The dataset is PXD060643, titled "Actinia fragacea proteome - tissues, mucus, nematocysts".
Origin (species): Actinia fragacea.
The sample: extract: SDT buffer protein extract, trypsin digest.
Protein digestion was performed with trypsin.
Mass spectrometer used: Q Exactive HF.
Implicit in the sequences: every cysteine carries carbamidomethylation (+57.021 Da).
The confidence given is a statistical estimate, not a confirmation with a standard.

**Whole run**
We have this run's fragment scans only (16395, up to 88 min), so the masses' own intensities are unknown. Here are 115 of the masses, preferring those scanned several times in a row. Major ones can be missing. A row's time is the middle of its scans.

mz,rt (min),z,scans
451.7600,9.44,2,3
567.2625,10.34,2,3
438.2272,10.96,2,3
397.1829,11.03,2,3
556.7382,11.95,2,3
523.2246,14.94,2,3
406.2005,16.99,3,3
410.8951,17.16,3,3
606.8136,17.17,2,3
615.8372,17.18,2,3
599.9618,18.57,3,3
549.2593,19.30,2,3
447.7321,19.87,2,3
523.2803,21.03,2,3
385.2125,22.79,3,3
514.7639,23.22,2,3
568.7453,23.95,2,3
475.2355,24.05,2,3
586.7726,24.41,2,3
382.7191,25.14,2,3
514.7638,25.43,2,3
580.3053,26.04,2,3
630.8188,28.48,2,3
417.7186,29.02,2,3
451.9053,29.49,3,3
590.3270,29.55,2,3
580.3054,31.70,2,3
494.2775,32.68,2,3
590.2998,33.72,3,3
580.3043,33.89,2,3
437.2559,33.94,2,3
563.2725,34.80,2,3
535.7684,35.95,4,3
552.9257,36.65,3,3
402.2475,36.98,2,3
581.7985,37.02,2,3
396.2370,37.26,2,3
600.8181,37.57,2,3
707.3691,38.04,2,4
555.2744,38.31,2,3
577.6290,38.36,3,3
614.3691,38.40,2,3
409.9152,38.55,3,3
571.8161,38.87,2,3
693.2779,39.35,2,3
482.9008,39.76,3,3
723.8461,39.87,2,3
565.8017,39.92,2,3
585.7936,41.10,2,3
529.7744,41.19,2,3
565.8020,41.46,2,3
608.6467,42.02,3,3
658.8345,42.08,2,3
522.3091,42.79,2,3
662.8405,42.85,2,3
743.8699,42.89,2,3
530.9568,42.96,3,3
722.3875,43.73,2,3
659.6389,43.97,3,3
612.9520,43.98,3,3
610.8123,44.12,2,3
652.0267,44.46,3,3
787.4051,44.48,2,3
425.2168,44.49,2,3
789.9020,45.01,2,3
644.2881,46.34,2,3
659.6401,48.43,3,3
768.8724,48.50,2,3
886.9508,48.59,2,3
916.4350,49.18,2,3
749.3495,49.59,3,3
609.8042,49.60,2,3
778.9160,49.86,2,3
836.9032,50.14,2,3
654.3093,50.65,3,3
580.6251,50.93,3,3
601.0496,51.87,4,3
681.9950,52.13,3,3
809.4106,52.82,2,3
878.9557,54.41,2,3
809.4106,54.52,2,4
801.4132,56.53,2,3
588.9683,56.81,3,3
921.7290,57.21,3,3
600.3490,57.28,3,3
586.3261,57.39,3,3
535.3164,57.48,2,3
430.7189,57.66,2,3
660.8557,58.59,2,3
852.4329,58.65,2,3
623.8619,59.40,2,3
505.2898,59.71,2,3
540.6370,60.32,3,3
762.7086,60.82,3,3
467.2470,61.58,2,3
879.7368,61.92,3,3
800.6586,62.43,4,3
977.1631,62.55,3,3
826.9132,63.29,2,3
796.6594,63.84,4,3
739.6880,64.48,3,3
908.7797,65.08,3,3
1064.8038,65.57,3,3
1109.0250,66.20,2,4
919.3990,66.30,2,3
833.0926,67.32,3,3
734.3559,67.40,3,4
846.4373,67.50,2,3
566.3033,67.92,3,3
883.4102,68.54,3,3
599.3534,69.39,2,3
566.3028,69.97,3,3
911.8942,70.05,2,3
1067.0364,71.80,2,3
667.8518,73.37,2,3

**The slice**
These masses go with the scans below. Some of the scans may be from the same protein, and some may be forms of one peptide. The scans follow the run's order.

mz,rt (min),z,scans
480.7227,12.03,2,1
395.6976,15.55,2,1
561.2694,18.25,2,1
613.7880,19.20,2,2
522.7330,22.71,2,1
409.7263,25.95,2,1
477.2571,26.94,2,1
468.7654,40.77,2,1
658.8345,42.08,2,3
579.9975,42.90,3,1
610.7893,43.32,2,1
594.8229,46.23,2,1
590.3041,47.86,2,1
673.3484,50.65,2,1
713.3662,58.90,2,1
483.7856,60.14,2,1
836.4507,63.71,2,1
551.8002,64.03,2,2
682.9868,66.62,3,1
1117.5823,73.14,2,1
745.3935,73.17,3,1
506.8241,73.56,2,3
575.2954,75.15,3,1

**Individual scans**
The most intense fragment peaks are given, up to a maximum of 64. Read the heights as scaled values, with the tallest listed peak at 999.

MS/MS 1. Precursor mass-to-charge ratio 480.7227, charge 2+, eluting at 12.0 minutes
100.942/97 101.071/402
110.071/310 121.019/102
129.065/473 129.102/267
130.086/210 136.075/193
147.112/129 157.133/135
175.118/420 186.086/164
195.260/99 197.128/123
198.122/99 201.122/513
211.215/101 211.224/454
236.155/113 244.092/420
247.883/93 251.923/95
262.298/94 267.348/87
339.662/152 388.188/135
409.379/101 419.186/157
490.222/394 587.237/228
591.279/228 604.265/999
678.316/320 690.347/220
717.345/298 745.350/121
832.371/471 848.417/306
Matched peaks: {"175.118": "y1 +R", "419.186": "y3 +ED", "490.222": "y4 +A", "604.265": "y5 +N", "717.345": "y6 +I", "832.371": "y7 +D", "129.065": "b2 +GA", "244.092": "b3 +D", "587.237": "y5-17", "101.071": "a2", "186.086": "int(NA)"}
Likeliest peptide: GADINAEDR
Conf.: firm, 99%
Protein: Myotrophin-like (LOC116286781, A0A6P8GY91, Actinia tenebrosa)

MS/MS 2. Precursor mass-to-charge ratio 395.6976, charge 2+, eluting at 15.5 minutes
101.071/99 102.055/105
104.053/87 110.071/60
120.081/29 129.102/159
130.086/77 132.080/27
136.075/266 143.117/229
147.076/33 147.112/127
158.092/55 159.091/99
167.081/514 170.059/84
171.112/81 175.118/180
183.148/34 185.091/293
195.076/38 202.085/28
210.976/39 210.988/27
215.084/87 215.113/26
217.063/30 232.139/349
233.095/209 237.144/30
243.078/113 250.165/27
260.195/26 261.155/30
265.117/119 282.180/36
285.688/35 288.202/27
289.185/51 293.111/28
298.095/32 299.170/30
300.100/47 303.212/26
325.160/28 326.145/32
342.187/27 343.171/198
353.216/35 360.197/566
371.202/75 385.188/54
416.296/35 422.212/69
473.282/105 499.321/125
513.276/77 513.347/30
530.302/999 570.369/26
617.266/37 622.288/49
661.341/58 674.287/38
Matched peaks: {"175.118": "y1 +R", "232.139": "y2 +G", "360.197": "y3 +Q", "473.282": "y4 +L", "237.144": "y4^2+", "530.302": "y5 +G", "661.341": "y6 +M", "158.092": "y1-17", "215.113": "y2-17", "342.187": "y3-18", "343.171": "y3-17", "513.276": "y5-17", "243.078": "b2-18", "300.100": "b3-18", "102.055": "a1", "233.095": "a2", "143.117": "int(GL-28)", "171.112": "int(GL)", "299.170": "int(GLQ)", "101.071": "imm Q", "104.053": "imm M"}
Likeliest peptide: EMGLQGR
Conf.: firm, 99%
Protein: Myotrophin-like (LOC116286781, A0A6P8GY91, Actinia tenebrosa)

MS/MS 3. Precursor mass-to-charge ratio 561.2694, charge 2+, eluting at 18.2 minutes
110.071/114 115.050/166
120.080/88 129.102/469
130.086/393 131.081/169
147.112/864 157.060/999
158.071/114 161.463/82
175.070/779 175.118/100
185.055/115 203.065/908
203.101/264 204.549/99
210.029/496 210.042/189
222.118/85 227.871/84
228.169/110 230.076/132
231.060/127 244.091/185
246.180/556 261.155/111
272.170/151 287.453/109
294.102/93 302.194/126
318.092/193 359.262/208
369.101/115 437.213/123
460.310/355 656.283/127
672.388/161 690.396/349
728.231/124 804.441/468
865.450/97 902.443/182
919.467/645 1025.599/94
Matched peaks: {"147.112": "y1 +K", "246.180": "y2 +V", "359.262": "y3 +L", "460.310": "y4 +T", "690.396": "y6 +ET", "804.441": "y7 +N", "919.467": "y8 +D", "203.065": "b2 +SD", "318.092": "b3 +D", "129.102": "y1-18", "130.086": "y1-17", "228.169": "y2-18", "672.388": "y6-18", "902.443": "y8-17", "185.055": "b2-18", "175.070": "a2", "203.101": "int(TT)", "230.076": "int(DN)", "231.060": "int(DD)", "244.091": "int(NE)"}
Likeliest peptide: SDDNETTLVK
Conf.: firm, 99%
Protein: Adenylate kinase (LOC116301898, A0A6P8IJK9, Actinia tenebrosa)

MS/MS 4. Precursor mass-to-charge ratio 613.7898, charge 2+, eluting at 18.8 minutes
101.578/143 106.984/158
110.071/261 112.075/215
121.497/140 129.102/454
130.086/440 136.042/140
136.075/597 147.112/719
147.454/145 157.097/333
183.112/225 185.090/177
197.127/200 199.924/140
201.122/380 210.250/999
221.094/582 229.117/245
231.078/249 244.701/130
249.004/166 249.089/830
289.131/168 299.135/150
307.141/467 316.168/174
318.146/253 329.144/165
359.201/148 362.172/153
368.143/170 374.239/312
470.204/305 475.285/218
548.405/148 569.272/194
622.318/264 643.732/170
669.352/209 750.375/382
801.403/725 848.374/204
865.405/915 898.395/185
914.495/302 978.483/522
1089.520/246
Matched peaks: {"147.112": "y1 +K", "374.239": "y3 +NI", "475.285": "y4 +T", "622.318": "y5 +M[+15.9949]", "750.375": "y6 +Q", "865.405": "y7 +D", "978.483": "y8 +L", "249.089": "b2 +M[+15.9949]T", "362.172": "b3 +L", "129.102": "y1-18", "130.086": "y1-17", "801.403": "y7-64", "848.374": "y7-17", "914.495": "y8-64", "185.090": "b2-64", "231.078": "b2-18", "221.094": "a2"}
Likeliest peptide: M[+15.9949]TLDQM[+15.9949]TNIK
Conf.: firm, 99%
Protein: Uncharacterized protein LOC116295620 isoform X1 (LOC116295620, A0A6P8I381, Actinia tenebrosa)

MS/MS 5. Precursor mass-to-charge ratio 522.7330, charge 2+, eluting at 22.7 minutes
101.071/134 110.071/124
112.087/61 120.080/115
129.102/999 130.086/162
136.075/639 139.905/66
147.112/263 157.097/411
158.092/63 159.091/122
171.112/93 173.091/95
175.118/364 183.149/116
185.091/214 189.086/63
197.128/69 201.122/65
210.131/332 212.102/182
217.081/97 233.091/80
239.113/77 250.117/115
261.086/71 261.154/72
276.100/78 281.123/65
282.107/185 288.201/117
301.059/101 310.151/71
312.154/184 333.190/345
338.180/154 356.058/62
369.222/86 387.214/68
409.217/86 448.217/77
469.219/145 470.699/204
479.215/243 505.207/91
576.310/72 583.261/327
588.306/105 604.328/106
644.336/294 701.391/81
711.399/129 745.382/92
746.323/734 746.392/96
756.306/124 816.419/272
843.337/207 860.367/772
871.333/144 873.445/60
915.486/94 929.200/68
Matched peaks: {"175.118": "y1 +R", "338.180": "y2 +Y", "469.219": "y3 +M", "583.261": "y4 +N", "746.323": "y5 +Y", "860.367": "y6 +N", "479.215": "y7^2+ +P", "185.091": "b2 +SP", "158.092": "y1-17", "843.337": "y6-17", "470.699": "y7-17^2+", "281.123": "b3-18", "282.107": "b3-17", "157.097": "a2", "212.102": "int(PN)", "112.087": "imm R-17", "136.075": "imm Y"}
Likeliest peptide: SPNYNMYR
Conf.: firm, 99%
Protein: Uncharacterized protein LOC116295620 isoform X1 (LOC116295620, A0A6P8I381, Actinia tenebrosa)
Likely interfering peptide: KVATPVDWK (2+, m/z 522.30): y1 147.112, y2 333.190, y3 448.217, y5 644.336, b7 711.399, y6 745.382, y7 816.419, y8 915.486

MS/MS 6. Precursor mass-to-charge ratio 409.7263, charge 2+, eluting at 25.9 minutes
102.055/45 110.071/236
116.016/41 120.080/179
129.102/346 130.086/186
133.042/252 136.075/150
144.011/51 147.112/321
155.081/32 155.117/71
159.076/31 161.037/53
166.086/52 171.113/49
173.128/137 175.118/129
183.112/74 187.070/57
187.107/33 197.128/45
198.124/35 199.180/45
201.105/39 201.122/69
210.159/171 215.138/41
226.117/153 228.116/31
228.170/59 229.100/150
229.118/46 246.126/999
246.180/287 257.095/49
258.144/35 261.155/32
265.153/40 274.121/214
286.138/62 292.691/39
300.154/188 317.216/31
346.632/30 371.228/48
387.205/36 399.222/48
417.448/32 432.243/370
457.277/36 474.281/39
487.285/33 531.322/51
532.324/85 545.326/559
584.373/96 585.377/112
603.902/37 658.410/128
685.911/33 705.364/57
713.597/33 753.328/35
Matched peaks: {"147.112": "y1 +K", "246.180": "y2 +V", "317.216": "y3 +A", "432.243": "y4 +D", "545.326": "y5 +I", "658.410": "y6 +I", "274.121": "b2 +CI", "387.205": "b3 +I", "129.102": "y1-18", "130.086": "y1-17", "228.170": "y2-18", "133.042": "a1", "246.126": "a2", "159.076": "int(DA-28)", "171.113": "int(AV)", "187.070": "int(DA)", "201.122": "int(ID-28)", "229.118": "int(ID)", "286.138": "int(DAV)", "300.154": "int(IDA)", "399.222": "int(IDAV)"}
Likeliest peptide: CIIDAVK
Conf.: firm, 99%
Protein: Helicase with zinc finger domain 2-like (LOC116299904, A0A6P8IDQ1, Actinia tenebrosa)

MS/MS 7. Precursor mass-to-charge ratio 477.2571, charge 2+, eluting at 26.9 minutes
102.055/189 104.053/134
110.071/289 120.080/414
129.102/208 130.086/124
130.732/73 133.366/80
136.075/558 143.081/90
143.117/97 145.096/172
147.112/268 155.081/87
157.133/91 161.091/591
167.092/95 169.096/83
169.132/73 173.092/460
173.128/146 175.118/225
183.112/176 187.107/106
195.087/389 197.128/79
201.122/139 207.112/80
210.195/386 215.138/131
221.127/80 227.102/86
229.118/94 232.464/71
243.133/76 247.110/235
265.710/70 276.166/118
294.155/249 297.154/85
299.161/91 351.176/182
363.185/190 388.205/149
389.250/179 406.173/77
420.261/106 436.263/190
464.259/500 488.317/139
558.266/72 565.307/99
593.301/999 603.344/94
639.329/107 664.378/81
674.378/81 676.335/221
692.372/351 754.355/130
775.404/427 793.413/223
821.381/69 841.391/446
Matched peaks: {"161.091": "y2 +AA", "195.087": "b2 +GH", "294.155": "b3 +V", "351.176": "b4 +G", "464.259": "b5 +I", "593.301": "b6 +E", "297.154": "b6^2+", "692.372": "b7 +V", "793.413": "b8 +T", "143.081": "y2-18", "775.404": "b8-18", "388.205": "b8-18^2+", "167.092": "a2", "436.263": "a5", "565.307": "a6", "664.378": "a7", "102.055": "imm E", "110.071": "imm H"}
Likeliest peptide: GHVGIEVTAA
Conf.: firm, 99%
Protein: Uncharacterized protein LOC116295620 isoform X1 (LOC116295620, A0A6P8I381, Actinia tenebrosa)

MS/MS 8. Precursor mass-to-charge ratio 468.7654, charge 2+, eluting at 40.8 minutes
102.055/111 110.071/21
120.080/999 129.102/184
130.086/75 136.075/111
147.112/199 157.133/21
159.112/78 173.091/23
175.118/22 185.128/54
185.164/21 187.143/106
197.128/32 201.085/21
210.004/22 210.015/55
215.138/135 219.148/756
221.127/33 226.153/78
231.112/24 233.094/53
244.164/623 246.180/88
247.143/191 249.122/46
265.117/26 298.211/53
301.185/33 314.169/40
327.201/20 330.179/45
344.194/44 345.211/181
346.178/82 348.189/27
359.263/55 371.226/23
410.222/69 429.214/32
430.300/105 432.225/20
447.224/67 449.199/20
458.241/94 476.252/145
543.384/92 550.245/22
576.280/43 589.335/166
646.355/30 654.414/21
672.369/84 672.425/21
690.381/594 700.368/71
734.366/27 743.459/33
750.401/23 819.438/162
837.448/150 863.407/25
Matched peaks: {"147.112": "y1 +K", "244.164": "y2 +P", "345.211": "y3 +T", "476.252": "y4 +M", "589.335": "y5 +I", "690.381": "y6 +T", "837.448": "y7 +F", "247.143": "b2 +VF", "348.189": "b3 +T", "129.102": "y1-18", "130.086": "y1-17", "226.153": "y2-18", "327.201": "y3-18", "458.241": "y4-18", "672.369": "y6-18", "819.438": "y7-18", "410.222": "y7-18^2+", "330.179": "b3-18", "219.148": "a2", "187.143": "int(TI-28)", "197.128": "int(TI-18)", "215.138": "int(TI)", "221.127": "int(FT-28)", "231.112": "int(FT-18)", "233.094": "int(MT)", "249.122": "int(FT)", "346.178": "int(TIM)", "447.224": "int(TIMT)", "120.080": "imm F"}
Likeliest peptide: VFTIMTPK
Conf.: firm, 99%
Protein: Uncharacterized protein LOC116295620 isoform X1 (LOC116295620, A0A6P8I381, Actinia tenebrosa)
Likely interfering peptide: IKEYEAELALVK (3+, m/z 469.27): y2 246.180, y3 359.263, b3 371.226, y4 430.300, y5 543.384, y6 672.425, b6 734.366, y7 743.459, b7 863.407

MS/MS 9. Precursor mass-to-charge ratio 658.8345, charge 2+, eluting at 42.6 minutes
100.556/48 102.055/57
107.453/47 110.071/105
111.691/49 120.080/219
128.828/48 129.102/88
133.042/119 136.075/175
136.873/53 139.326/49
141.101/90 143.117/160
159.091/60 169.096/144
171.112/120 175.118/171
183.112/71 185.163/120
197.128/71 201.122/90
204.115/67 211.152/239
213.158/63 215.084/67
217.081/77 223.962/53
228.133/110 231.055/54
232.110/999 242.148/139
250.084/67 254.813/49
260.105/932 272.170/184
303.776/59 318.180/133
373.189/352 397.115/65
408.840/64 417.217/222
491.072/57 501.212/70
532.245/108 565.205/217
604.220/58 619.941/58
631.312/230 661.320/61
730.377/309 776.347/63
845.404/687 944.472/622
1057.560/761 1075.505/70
Matched peaks: {"175.118": "y1 +R", "417.217": "y3 +QN", "532.245": "y4 +D", "631.312": "y5 +V", "730.377": "y6 +V", "845.404": "y7 +D", "944.472": "y8 +V", "1057.560": "y9 +I", "260.105": "b2 +CV", "373.189": "b3 +I", "133.042": "a1", "232.110": "a2", "185.163": "int(VI-28)", "213.158": "int(VI)"}
Likeliest peptide: CVIVDVVDQNR
Conf.: firm, 99%
Protein: Large ribosomal subunit protein eL14 (LOC116297418, A0A6P8I8S8, Actinia tenebrosa)

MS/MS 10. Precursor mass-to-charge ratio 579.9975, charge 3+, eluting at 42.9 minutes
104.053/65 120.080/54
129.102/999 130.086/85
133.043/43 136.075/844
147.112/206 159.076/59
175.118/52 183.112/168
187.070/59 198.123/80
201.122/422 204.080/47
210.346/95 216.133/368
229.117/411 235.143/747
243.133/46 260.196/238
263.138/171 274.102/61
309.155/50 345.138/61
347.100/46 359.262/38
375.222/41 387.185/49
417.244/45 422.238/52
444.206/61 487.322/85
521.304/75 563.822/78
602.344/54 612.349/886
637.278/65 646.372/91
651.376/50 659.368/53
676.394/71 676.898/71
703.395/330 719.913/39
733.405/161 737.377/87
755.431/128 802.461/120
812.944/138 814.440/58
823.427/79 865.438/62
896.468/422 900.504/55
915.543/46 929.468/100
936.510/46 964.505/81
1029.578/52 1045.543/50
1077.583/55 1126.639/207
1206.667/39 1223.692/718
Matched peaks: {"147.112": "y1 +K", "260.196": "y2 +L", "359.262": "y3 +V", "487.322": "y4 +Q", "602.344": "y5 +D", "703.395": "y6 +T", "802.461": "y7 +V", "915.543": "y8 +L", "1029.578": "y9 +N", "1126.639": "y10 +P", "563.822": "y10^2+", "1223.692": "y11 +P", "612.349": "y11^2+", "676.394": "y12^2+ +K", "719.913": "y13^2+ +S", "755.431": "y14^2+ +A", "812.944": "y15^2+ +D", "229.117": "b2 +ID", "387.185": "b4 +AS", "823.427": "b8", "936.510": "b9 +L", "129.102": "y1-18", "130.086": "y1-17", "1206.667": "y11-17", "201.122": "a2", "159.076": "int(AS)", "187.070": "int(DA)", "198.123": "int(SK-18)", "216.133": "int(SK)", "274.102": "int(DAS)", "309.155": "int(PPN)", "345.138": "int(TDQ)", "422.238": "int(PPNL)", "444.206": "int(VTDQ)", "521.304": "int(PPNLV)", "676.898": "y12^2+ iso1"}
Likeliest peptide: IDASKPPNLVTDQVLK
Conf.: firm, 99%
Protein: Adenylate kinase (LOC116301898, A0A6P8IJK9, Actinia tenebrosa)

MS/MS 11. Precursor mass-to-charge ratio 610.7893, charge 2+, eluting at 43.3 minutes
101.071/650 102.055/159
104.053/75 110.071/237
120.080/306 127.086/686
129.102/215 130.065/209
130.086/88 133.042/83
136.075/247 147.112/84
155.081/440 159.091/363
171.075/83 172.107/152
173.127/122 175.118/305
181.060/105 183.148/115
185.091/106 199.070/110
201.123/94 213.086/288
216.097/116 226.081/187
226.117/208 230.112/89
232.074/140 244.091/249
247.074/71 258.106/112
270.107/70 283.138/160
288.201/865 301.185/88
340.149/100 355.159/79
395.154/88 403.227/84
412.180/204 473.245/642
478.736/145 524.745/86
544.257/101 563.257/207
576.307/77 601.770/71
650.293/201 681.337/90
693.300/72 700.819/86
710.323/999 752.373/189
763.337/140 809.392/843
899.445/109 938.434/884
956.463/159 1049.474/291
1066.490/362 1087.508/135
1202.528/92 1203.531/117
Matched peaks: {"175.118": "y1 +R", "288.201": "y2 +L", "403.227": "y3 +D", "563.257": "y4 +C", "710.323": "y5 +F", "809.392": "y6 +V", "938.434": "y7 +E", "1066.490": "y8 +Q", "155.081": "b2 +GP", "283.138": "b3 +Q", "412.180": "b4 +E", "693.300": "y5-17", "1049.474": "y8-17", "524.745": "y8-18^2+", "395.154": "b4-17", "127.086": "a2", "226.117": "int(PQ)", "230.112": "int(QE-28)", "258.106": "int(QE)", "355.159": "int(PQE)", "101.071": "imm Q", "102.055": "imm E", "120.080": "imm F", "133.042": "imm C(cam)"}
Likeliest peptide: GPQEVFCDLR
Conf.: firm, 99%
Protein: Uncharacterized protein LOC116295620 isoform X1 (LOC116295620, A0A6P8I381, Actinia tenebrosa)

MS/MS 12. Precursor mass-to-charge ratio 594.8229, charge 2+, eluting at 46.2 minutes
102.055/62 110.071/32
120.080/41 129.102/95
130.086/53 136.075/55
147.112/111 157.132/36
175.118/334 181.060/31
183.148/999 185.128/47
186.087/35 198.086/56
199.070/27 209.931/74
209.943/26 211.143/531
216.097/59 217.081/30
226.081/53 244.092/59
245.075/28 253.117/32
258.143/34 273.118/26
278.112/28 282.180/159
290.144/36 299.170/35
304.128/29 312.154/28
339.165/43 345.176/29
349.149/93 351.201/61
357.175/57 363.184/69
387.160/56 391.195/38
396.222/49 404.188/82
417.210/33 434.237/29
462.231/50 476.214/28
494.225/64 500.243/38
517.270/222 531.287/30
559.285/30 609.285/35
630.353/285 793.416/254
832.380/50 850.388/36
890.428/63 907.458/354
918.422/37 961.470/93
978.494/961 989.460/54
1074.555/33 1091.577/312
Matched peaks: {"175.118": "y1 +R", "290.144": "y2 +D", "404.188": "y3 +N", "517.270": "y4 +L", "630.353": "y5 +L", "793.416": "y6 +Y", "907.458": "y7 +N", "978.494": "y8 +A", "1091.577": "y9 +L", "211.143": "b2 +PL", "282.180": "b3 +A", "396.222": "b4 +N", "559.285": "b5 +Y", "273.118": "y2-17", "387.160": "y3-17", "500.243": "y4-17", "890.428": "y7-17", "961.470": "y8-17", "1074.555": "y9-17", "183.148": "a2", "531.287": "a5", "157.132": "int(LA-28)", "185.128": "int(LA)", "186.087": "int(AN)", "278.112": "int(NY)", "299.170": "int(LAN)", "349.149": "int(ANY)", "391.195": "int(NYL)", "462.231": "int(LANY)", "136.075": "imm Y"}
Likeliest peptide: PLANYLLNDR
Conf.: firm, 99%
Protein: Uncharacterized protein LOC116288606 (LOC116288606, A0A6P8H717, Actinia tenebrosa)

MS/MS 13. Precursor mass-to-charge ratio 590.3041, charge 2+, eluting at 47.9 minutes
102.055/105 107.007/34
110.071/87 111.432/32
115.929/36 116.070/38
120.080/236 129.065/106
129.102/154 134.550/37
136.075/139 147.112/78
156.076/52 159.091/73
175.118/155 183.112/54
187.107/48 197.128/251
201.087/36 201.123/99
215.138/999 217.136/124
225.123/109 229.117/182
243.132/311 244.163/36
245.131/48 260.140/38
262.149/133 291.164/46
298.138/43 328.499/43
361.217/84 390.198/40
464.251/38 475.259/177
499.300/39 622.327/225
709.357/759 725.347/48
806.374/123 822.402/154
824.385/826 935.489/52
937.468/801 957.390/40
Matched peaks: {"175.118": "y1 +R", "262.149": "y2 +S", "361.217": "y3 +V", "475.259": "y4 +N", "622.327": "y5 +F", "709.357": "y6 +S", "824.385": "y7 +D", "937.468": "y8 +L", "243.132": "b2 +EI", "806.374": "y7-18", "225.123": "b2-18", "102.055": "a1", "215.138": "a2", "187.107": "int(VS)", "201.123": "int(LD-28)", "229.117": "int(LD)", "120.080": "imm F"}
Likeliest peptide: EILDSFNVSR
Conf.: firm, 99%
Protein: ATP synthase subunit b (LOC116289909, A0A6P8HAR8, Actinia tenebrosa)

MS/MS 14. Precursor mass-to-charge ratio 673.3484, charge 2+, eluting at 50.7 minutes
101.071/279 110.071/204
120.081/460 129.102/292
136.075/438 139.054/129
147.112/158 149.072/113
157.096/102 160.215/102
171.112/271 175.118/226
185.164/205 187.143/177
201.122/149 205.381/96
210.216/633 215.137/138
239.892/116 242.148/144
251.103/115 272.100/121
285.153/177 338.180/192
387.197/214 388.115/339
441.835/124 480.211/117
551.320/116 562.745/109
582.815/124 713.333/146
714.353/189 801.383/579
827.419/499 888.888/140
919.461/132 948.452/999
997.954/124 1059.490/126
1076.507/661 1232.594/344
Matched peaks: {"175.118": "y1 +R", "338.180": "y2 +Y", "714.353": "y5 +NYV", "801.383": "y6 +S", "948.452": "y7 +F", "1076.507": "y8 +Q", "1232.594": "y10 +GV", "171.112": "b2 +IG", "1059.490": "y8-17", "129.102": "int(GV-28)", "157.096": "int(GV)", "285.153": "int(GVQ)", "101.071": "imm Q", "120.081": "imm F", "136.075": "imm Y"}
Likeliest peptide: IGVQFSNYVYR
Conf.: firm, 99%
Protein: Uncharacterized protein LOC116288606 (LOC116288606, A0A6P8H717, Actinia tenebrosa)

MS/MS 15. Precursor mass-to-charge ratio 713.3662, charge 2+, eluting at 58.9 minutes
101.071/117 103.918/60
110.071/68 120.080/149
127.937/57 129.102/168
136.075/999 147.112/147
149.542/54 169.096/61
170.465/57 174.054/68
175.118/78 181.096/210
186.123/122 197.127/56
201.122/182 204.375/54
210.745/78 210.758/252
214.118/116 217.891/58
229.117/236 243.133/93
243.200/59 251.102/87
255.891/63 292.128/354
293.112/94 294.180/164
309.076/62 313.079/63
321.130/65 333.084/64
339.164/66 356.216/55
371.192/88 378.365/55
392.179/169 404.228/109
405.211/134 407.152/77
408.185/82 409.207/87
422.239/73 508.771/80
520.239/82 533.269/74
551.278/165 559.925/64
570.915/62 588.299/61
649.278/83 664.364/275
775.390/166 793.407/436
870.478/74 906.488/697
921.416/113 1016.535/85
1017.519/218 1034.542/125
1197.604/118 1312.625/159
Matched peaks: {"147.112": "y1 +K", "294.180": "y2 +F", "422.239": "y3 +Q", "551.278": "y4 +E", "664.364": "y5 +I", "793.407": "y6 +E", "906.488": "y7 +L", "1034.542": "y8 +Q", "1197.604": "y9 +Y", "1312.625": "y10 +D", "229.117": "b2 +LD", "392.179": "b3 +Y", "520.239": "b4 +Q", "129.102": "y1-18", "404.228": "y3-18", "405.211": "y3-17", "533.269": "y4-18", "775.390": "y6-18", "1016.535": "y8-18", "1017.519": "y8-17", "508.771": "y8-18^2+", "201.122": "a2", "243.133": "int(LE)", "292.128": "int(YQ)", "356.216": "int(LEI)", "371.192": "int(QLE)", "407.152": "int(DYQ)", "101.071": "imm Q", "120.080": "imm F", "136.075": "imm Y"}
Likeliest peptide: LDYQLEIEQFK
Conf.: firm, 99%
Protein: ATP synthase subunit b (LOC116289909, A0A6P8HAR8, Actinia tenebrosa)

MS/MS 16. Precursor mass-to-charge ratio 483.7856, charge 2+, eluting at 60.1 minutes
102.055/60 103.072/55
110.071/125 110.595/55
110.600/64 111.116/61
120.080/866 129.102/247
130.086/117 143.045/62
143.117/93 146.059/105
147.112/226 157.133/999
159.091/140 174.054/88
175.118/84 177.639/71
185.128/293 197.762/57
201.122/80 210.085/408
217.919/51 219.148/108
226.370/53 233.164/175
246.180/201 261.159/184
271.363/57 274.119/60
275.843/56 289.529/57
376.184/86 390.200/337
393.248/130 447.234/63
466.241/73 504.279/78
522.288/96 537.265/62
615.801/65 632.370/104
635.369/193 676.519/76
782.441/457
Matched peaks: {"147.112": "y1 +K", "246.180": "y2 +V", "393.248": "y3 +F", "522.288": "y4 +E", "635.369": "y5 +L", "782.441": "y6 +F", "185.128": "b2 +AI", "129.102": "y1-18", "130.086": "y1-17", "504.279": "y4-18", "157.133": "a2", "233.164": "int(IF-28)", "261.159": "int(IF)", "376.184": "int(EFV)", "390.200": "int(FLE)", "537.265": "int(FLEF)", "102.055": "imm E", "120.080": "imm F"}
Likeliest peptide: AIFLEFVK
Conf.: firm, 99%
Protein: Farnesyl pyrophosphate synthase (LOC116303569, A0A6P8IPL8, Actinia tenebrosa)

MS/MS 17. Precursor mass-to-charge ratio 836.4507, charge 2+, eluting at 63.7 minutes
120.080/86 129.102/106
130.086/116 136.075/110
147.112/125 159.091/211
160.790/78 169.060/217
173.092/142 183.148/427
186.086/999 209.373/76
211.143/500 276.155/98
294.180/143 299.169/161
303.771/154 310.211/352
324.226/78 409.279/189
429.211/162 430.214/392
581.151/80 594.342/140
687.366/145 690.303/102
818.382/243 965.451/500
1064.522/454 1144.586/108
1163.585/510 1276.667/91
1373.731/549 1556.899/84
Matched peaks: {"147.112": "y1 +K", "276.155": "y2 +E", "818.382": "y7", "965.451": "y8 +F", "1064.522": "y9 +V", "1163.585": "y10 +V", "1276.667": "y11 +I", "1373.731": "y12 +P", "687.366": "y12^2+", "186.086": "b2 +GQ", "299.169": "b3 +L", "129.102": "y1-18", "130.086": "y1-17", "169.060": "b2-17", "183.148": "int(LP-28)", "211.143": "int(LP)", "310.211": "int(PIV)", "324.226": "int(LPI)", "409.279": "int(PIVV)", "120.080": "imm F"}
Likeliest peptide: GQLPIVVFNDDVVEK
Conf.: firm, 99%
Protein: Phosphoacetylglucosamine mutase (LOC116291593, A0A6P8HDY1, Actinia tenebrosa)

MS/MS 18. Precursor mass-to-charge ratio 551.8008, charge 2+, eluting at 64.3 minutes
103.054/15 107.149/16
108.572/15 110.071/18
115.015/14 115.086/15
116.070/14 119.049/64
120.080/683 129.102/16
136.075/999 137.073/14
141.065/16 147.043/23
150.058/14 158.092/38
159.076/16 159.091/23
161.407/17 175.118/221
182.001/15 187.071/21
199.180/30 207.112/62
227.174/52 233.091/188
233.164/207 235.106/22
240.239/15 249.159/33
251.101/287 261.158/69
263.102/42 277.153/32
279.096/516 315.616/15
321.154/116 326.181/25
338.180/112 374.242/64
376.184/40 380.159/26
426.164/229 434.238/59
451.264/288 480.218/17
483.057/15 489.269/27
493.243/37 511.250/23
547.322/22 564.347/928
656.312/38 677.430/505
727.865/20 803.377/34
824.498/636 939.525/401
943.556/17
Matched peaks: {"175.118": "y1 +R", "338.180": "y2 +Y", "451.264": "y3 +L", "564.347": "y4 +I", "677.430": "y5 +I", "824.498": "y6 +F", "939.525": "y7 +D", "279.096": "b2 +YD", "426.164": "b3 +F", "158.092": "y1-17", "321.154": "y2-17", "434.238": "y3-17", "547.322": "y4-17", "251.101": "a2", "199.180": "int(II-28)", "227.174": "int(II)", "233.164": "int(FI-28)", "235.106": "int(DF-28)", "249.159": "int(LY-28)", "261.158": "int(FI)", "263.102": "int(DF)", "277.153": "int(LY)", "374.242": "int(FII)", "376.184": "int(DFI)", "489.269": "int(DFII)", "120.080": "imm F", "136.075": "imm Y"}
Likeliest peptide: YDFIILYR
Conf.: firm, 99%
Protein: Mammalian ependymin-related protein 1-like (LOC116299581, A0A6P8I695, Actinia tenebrosa)

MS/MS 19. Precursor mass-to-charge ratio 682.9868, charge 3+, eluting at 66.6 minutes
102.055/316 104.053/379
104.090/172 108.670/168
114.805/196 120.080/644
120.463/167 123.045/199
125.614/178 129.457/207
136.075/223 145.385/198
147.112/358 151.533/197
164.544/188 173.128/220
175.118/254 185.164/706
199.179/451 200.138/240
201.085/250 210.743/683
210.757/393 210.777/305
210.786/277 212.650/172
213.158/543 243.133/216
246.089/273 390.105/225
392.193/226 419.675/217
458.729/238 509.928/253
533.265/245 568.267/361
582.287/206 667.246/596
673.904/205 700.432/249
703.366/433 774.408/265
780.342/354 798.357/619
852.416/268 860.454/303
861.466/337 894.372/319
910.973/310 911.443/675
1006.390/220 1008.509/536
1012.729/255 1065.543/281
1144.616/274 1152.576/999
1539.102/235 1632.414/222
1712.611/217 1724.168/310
Matched peaks: {"147.112": "y1 +K", "392.193": "y3 +NM", "667.246": "y5 +CD", "780.342": "y6 +I", "894.372": "y7 +N", "568.267": "b5", "798.357": "b7 +TE", "911.443": "b8 +L", "1006.390": "y8-17", "390.105": "int(CDN)", "102.055": "imm E", "104.053": "imm M"}
Likeliest peptide: SETHLTELLENICDNMK
Conf.: firm, 99%
Protein: Protein canopy homolog 2-like (LOC116295646, A0A6P8I3I7, Actinia tenebrosa)

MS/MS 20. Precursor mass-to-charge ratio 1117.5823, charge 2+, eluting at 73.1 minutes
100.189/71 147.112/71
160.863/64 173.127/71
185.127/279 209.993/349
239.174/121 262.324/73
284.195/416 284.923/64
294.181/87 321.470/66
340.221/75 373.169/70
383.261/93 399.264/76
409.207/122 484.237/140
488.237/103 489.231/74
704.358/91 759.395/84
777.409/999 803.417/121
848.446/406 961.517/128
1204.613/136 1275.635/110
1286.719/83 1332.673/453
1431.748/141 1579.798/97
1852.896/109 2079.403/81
Matched peaks: {"147.112": "y1 +K", "294.181": "y2 +F", "409.207": "y3 +D", "777.409": "y7", "848.446": "y8 +A", "961.517": "y9 +L", "1204.613": "y11 +NE", "1275.635": "y12 +A", "1332.673": "y13 +G", "1431.748": "y14 +V", "185.127": "b2 +IA", "284.195": "b3 +V", "383.261": "b4 +V", "803.417": "b8", "759.395": "y7-18", "373.169": "int(VTGD)", "484.237": "int(PASID)"}
Likeliest peptide: IAVVTGDFVGANELAPASIDFK
Conf.: good, 90%
Protein: Uncharacterized protein LOC116291411 (LOC116291411, A0A6P8HFA3, Actinia tenebrosa)

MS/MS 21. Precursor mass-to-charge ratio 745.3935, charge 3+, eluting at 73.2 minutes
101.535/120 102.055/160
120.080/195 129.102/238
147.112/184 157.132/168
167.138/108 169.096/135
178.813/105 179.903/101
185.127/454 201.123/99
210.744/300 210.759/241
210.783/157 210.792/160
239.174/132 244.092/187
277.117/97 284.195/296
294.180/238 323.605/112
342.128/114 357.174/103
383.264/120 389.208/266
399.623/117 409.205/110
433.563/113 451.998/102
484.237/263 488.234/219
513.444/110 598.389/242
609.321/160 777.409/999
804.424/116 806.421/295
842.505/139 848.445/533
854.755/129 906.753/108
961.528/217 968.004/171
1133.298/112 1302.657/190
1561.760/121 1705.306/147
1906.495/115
The same neutral mass as scan 20, at another charge and at about the same time. Shared peaks include that scan's b3, b4, y1, y2, y3, y7, y8 and y9.
Matched peaks: {"147.112": "y1 +K", "294.180": "y2 +F", "409.205": "y3 +D", "609.321": "y5 +SI", "777.409": "y7 +PA", "389.208": "y7^2+", "848.445": "y8 +A", "961.528": "y9 +L", "185.127": "b2 +IA", "284.195": "b3 +V", "383.264": "b4 +V", "129.102": "y1-18", "157.132": "a2", "169.096": "int(AP)", "201.123": "int(VT)", "244.092": "int(NE)", "357.174": "int(NEL)", "484.237": "int(PASID)", "102.055": "imm E", "120.080": "imm F"}
Likeliest peptide: IAVVTGDFVGANELAPASIDFK
Conf.: good, 90%
Protein: Uncharacterized protein LOC116291411 (LOC116291411, A0A6P8HFA3, Actinia tenebrosa)

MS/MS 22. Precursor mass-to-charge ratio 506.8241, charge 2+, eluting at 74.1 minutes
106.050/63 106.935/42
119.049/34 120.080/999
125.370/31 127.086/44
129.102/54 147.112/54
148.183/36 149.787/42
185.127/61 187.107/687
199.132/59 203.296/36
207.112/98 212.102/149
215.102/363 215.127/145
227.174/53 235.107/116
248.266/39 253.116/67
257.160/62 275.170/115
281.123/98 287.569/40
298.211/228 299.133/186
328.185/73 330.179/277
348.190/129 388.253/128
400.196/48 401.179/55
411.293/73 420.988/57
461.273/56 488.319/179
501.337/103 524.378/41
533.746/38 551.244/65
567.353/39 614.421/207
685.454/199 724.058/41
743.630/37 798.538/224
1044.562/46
Matched peaks: {"147.112": "y1 +K", "275.170": "y2 +Q", "388.253": "y3 +L", "501.337": "y4 +L", "614.421": "y5 +L", "685.454": "y6 +A", "798.538": "y7 +L", "215.102": "b2 +DV", "328.185": "b3 +L", "129.102": "y1-18", "257.160": "y2-18", "187.107": "a2", "298.211": "int(LAL)", "411.293": "int(LALL)"}
Likeliest peptide: DVLALLLQK
Conf.: firm, 99%
Protein: Myotrophin-like (LOC116286781, A0A6P8GY91, Actinia tenebrosa)

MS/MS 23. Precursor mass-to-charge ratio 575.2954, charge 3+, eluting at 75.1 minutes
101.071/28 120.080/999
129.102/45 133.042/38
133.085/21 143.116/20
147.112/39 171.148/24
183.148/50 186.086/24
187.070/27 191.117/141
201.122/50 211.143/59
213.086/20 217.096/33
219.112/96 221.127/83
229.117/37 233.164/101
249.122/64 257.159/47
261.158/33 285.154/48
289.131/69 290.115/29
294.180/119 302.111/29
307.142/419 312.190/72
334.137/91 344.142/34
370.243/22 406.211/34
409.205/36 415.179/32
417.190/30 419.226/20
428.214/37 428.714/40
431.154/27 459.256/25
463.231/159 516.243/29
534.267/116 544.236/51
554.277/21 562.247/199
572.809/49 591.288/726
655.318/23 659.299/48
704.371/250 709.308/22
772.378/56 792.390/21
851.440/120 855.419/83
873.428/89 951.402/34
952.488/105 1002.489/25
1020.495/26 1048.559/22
Matched peaks: {"147.112": "y1 +K", "307.142": "y2 +C", "406.211": "y3 +V", "463.231": "y4 +G", "534.267": "y5 +A", "591.288": "y6 +G", "704.371": "y7 +I", "851.440": "y8 +F", "952.488": "y9 +T", "219.112": "b2 +FA", "334.137": "b3 +D", "562.247": "b5 +LN[+0.9840]", "659.299": "b6 +P", "772.378": "b7 +L", "873.428": "b8 +T", "1020.495": "b9 +F", "129.102": "y1-18", "289.131": "y2-18", "290.115": "y2-17", "572.809": "y11-18^2+", "544.236": "b5-18", "855.419": "b8-18", "1002.489": "b9-18", "191.117": "a2", "183.148": "int(PL-28)", "186.086": "int(GAG)", "187.070": "int(AD)", "201.122": "int(DL-28)", "211.143": "int(PL)", "213.086": "int(N[+0.9840]P)", "221.127": "int(TF-28)", "229.117": "int(DL)", "233.164": "int(FI-28)", "249.122": "int(TF)", "261.158": "int(FI)", "285.154": "int(GAGV)", "294.180": "int(PLT-18)", "312.190": "int(PLT)", "344.142": "int(DLN[+0.9840])", "415.179": "int(ADLN[+0.9840])", "419.226": "int(TFIG)", "459.256": "int(PLTF)", "120.080": "imm F", "133.042": "imm C(cam)"}
Likeliest peptide: FADLN[+0.9840]PLTFIGAGVCK
Conf.: firm, 98%
Protein: a variant or close relative of Uncharacterized protein LOC116295620 isoform X1 (LOC116295620, A0A6P8I381, Actinia tenebrosa)

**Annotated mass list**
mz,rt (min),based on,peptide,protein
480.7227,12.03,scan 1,GADINAEDR,Myotrophin-like (A0A6P8GY91)
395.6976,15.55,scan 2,EMGLQGR,Myotrophin-like (A0A6P8GY91)
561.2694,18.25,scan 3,SDDNETTLVK,Adenylate kinase (A0A6P8IJK9)
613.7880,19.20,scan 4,M[+15.9949]TLDQM[+15.9949]TNIK,Uncharacterized protein LOC116295620 isoform X1 (A0A6P8I381)
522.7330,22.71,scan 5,SPNYNMYR,Uncharacterized protein LOC116295620 isoform X1 (A0A6P8I381)
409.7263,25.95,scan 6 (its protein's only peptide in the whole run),CIIDAVK,Helicase with zinc finger domain 2-like (A0A6P8IDQ1) (rests on one peptide)
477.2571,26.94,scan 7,GHVGIEVTAA,Uncharacterized protein LOC116295620 isoform X1 (A0A6P8I381)
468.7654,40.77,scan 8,VFTIMTPK,Uncharacterized protein LOC116295620 isoform X1 (A0A6P8I381)
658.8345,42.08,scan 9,CVIVDVVDQNR,Large ribosomal subunit protein eL14 (A0A6P8I8S8)
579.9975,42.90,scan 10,IDASKPPNLVTDQVLK,Adenylate kinase (A0A6P8IJK9)
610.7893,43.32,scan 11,GPQEVFCDLR,Uncharacterized protein LOC116295620 isoform X1 (A0A6P8I381)
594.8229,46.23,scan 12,PLANYLLNDR,Uncharacterized protein LOC116288606 (A0A6P8H717)
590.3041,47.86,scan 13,EILDSFNVSR,ATP synthase subunit b (A0A6P8HAR8)
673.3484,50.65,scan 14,IGVQFSNYVYR,Uncharacterized protein LOC116288606 (A0A6P8H717)
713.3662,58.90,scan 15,LDYQLEIEQFK,ATP synthase subunit b (A0A6P8HAR8)
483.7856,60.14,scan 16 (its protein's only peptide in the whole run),AIFLEFVK,Farnesyl pyrophosphate synthase (A0A6P8IPL8) (rests on one peptide)
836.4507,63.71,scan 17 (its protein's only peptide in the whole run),GQLPIVVFNDDVVEK,Phosphoacetylglucosamine mutase (A0A6P8HDY1) (rests on one peptide)
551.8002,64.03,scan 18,YDFIILYR,Mammalian ependymin-related protein 1-like (A0A6P8I695)
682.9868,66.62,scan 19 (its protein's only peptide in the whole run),SETHLTELLENICDNMK,Protein canopy homolog 2-like (A0A6P8I3I7) (rests on one peptide)
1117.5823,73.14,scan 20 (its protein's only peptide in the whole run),IAVVTGDFVGANELAPASIDFK,Uncharacterized protein LOC116291411 (A0A6P8HFA3) (rests on one peptide)
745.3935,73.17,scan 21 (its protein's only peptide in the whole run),IAVVTGDFVGANELAPASIDFK,Uncharacterized protein LOC116291411 (A0A6P8HFA3) (rests on one peptide)
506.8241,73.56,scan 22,DVLALLLQK,Myotrophin-like (A0A6P8GY91)
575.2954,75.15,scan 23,FADLN[+0.9840]PLTFIGAGVCK,a variant or close relative of Uncharacterized protein LOC116295620 isoform X1 (A0A6P8I381)

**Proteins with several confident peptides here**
- Scans 1, 2 and 22: 3 peptides of Myotrophin-like (LOC116286781, A0A6P8GY91, Actinia tenebrosa). These scans cover residues 30-36 and 49-66 of its 123 residues.
- Scans 3 and 10: 2 peptides of Adenylate kinase (LOC116301898, A0A6P8IJK9, Actinia tenebrosa). These scans cover residues 200-209 and 234-249 of its 263 residues.
- Scans 4, 5, 7, 8, 11 and 23: 6 peptides of Uncharacterized protein LOC116295620 isoform X1 (LOC116295620, A0A6P8I381, Actinia tenebrosa) or of its close relatives.
- Scans 12 and 14: 2 peptides of Uncharacterized protein LOC116288606 (LOC116288606, A0A6P8H717, Actinia tenebrosa). These scans cover residues 176-185 and 267-277 of its 412 residues.
- Scans 13 and 15: 2 peptides of ATP synthase subunit b (LOC116289909, A0A6P8HAR8, Actinia tenebrosa). These scans cover residues 121-130 and 188-198 of its 241 residues.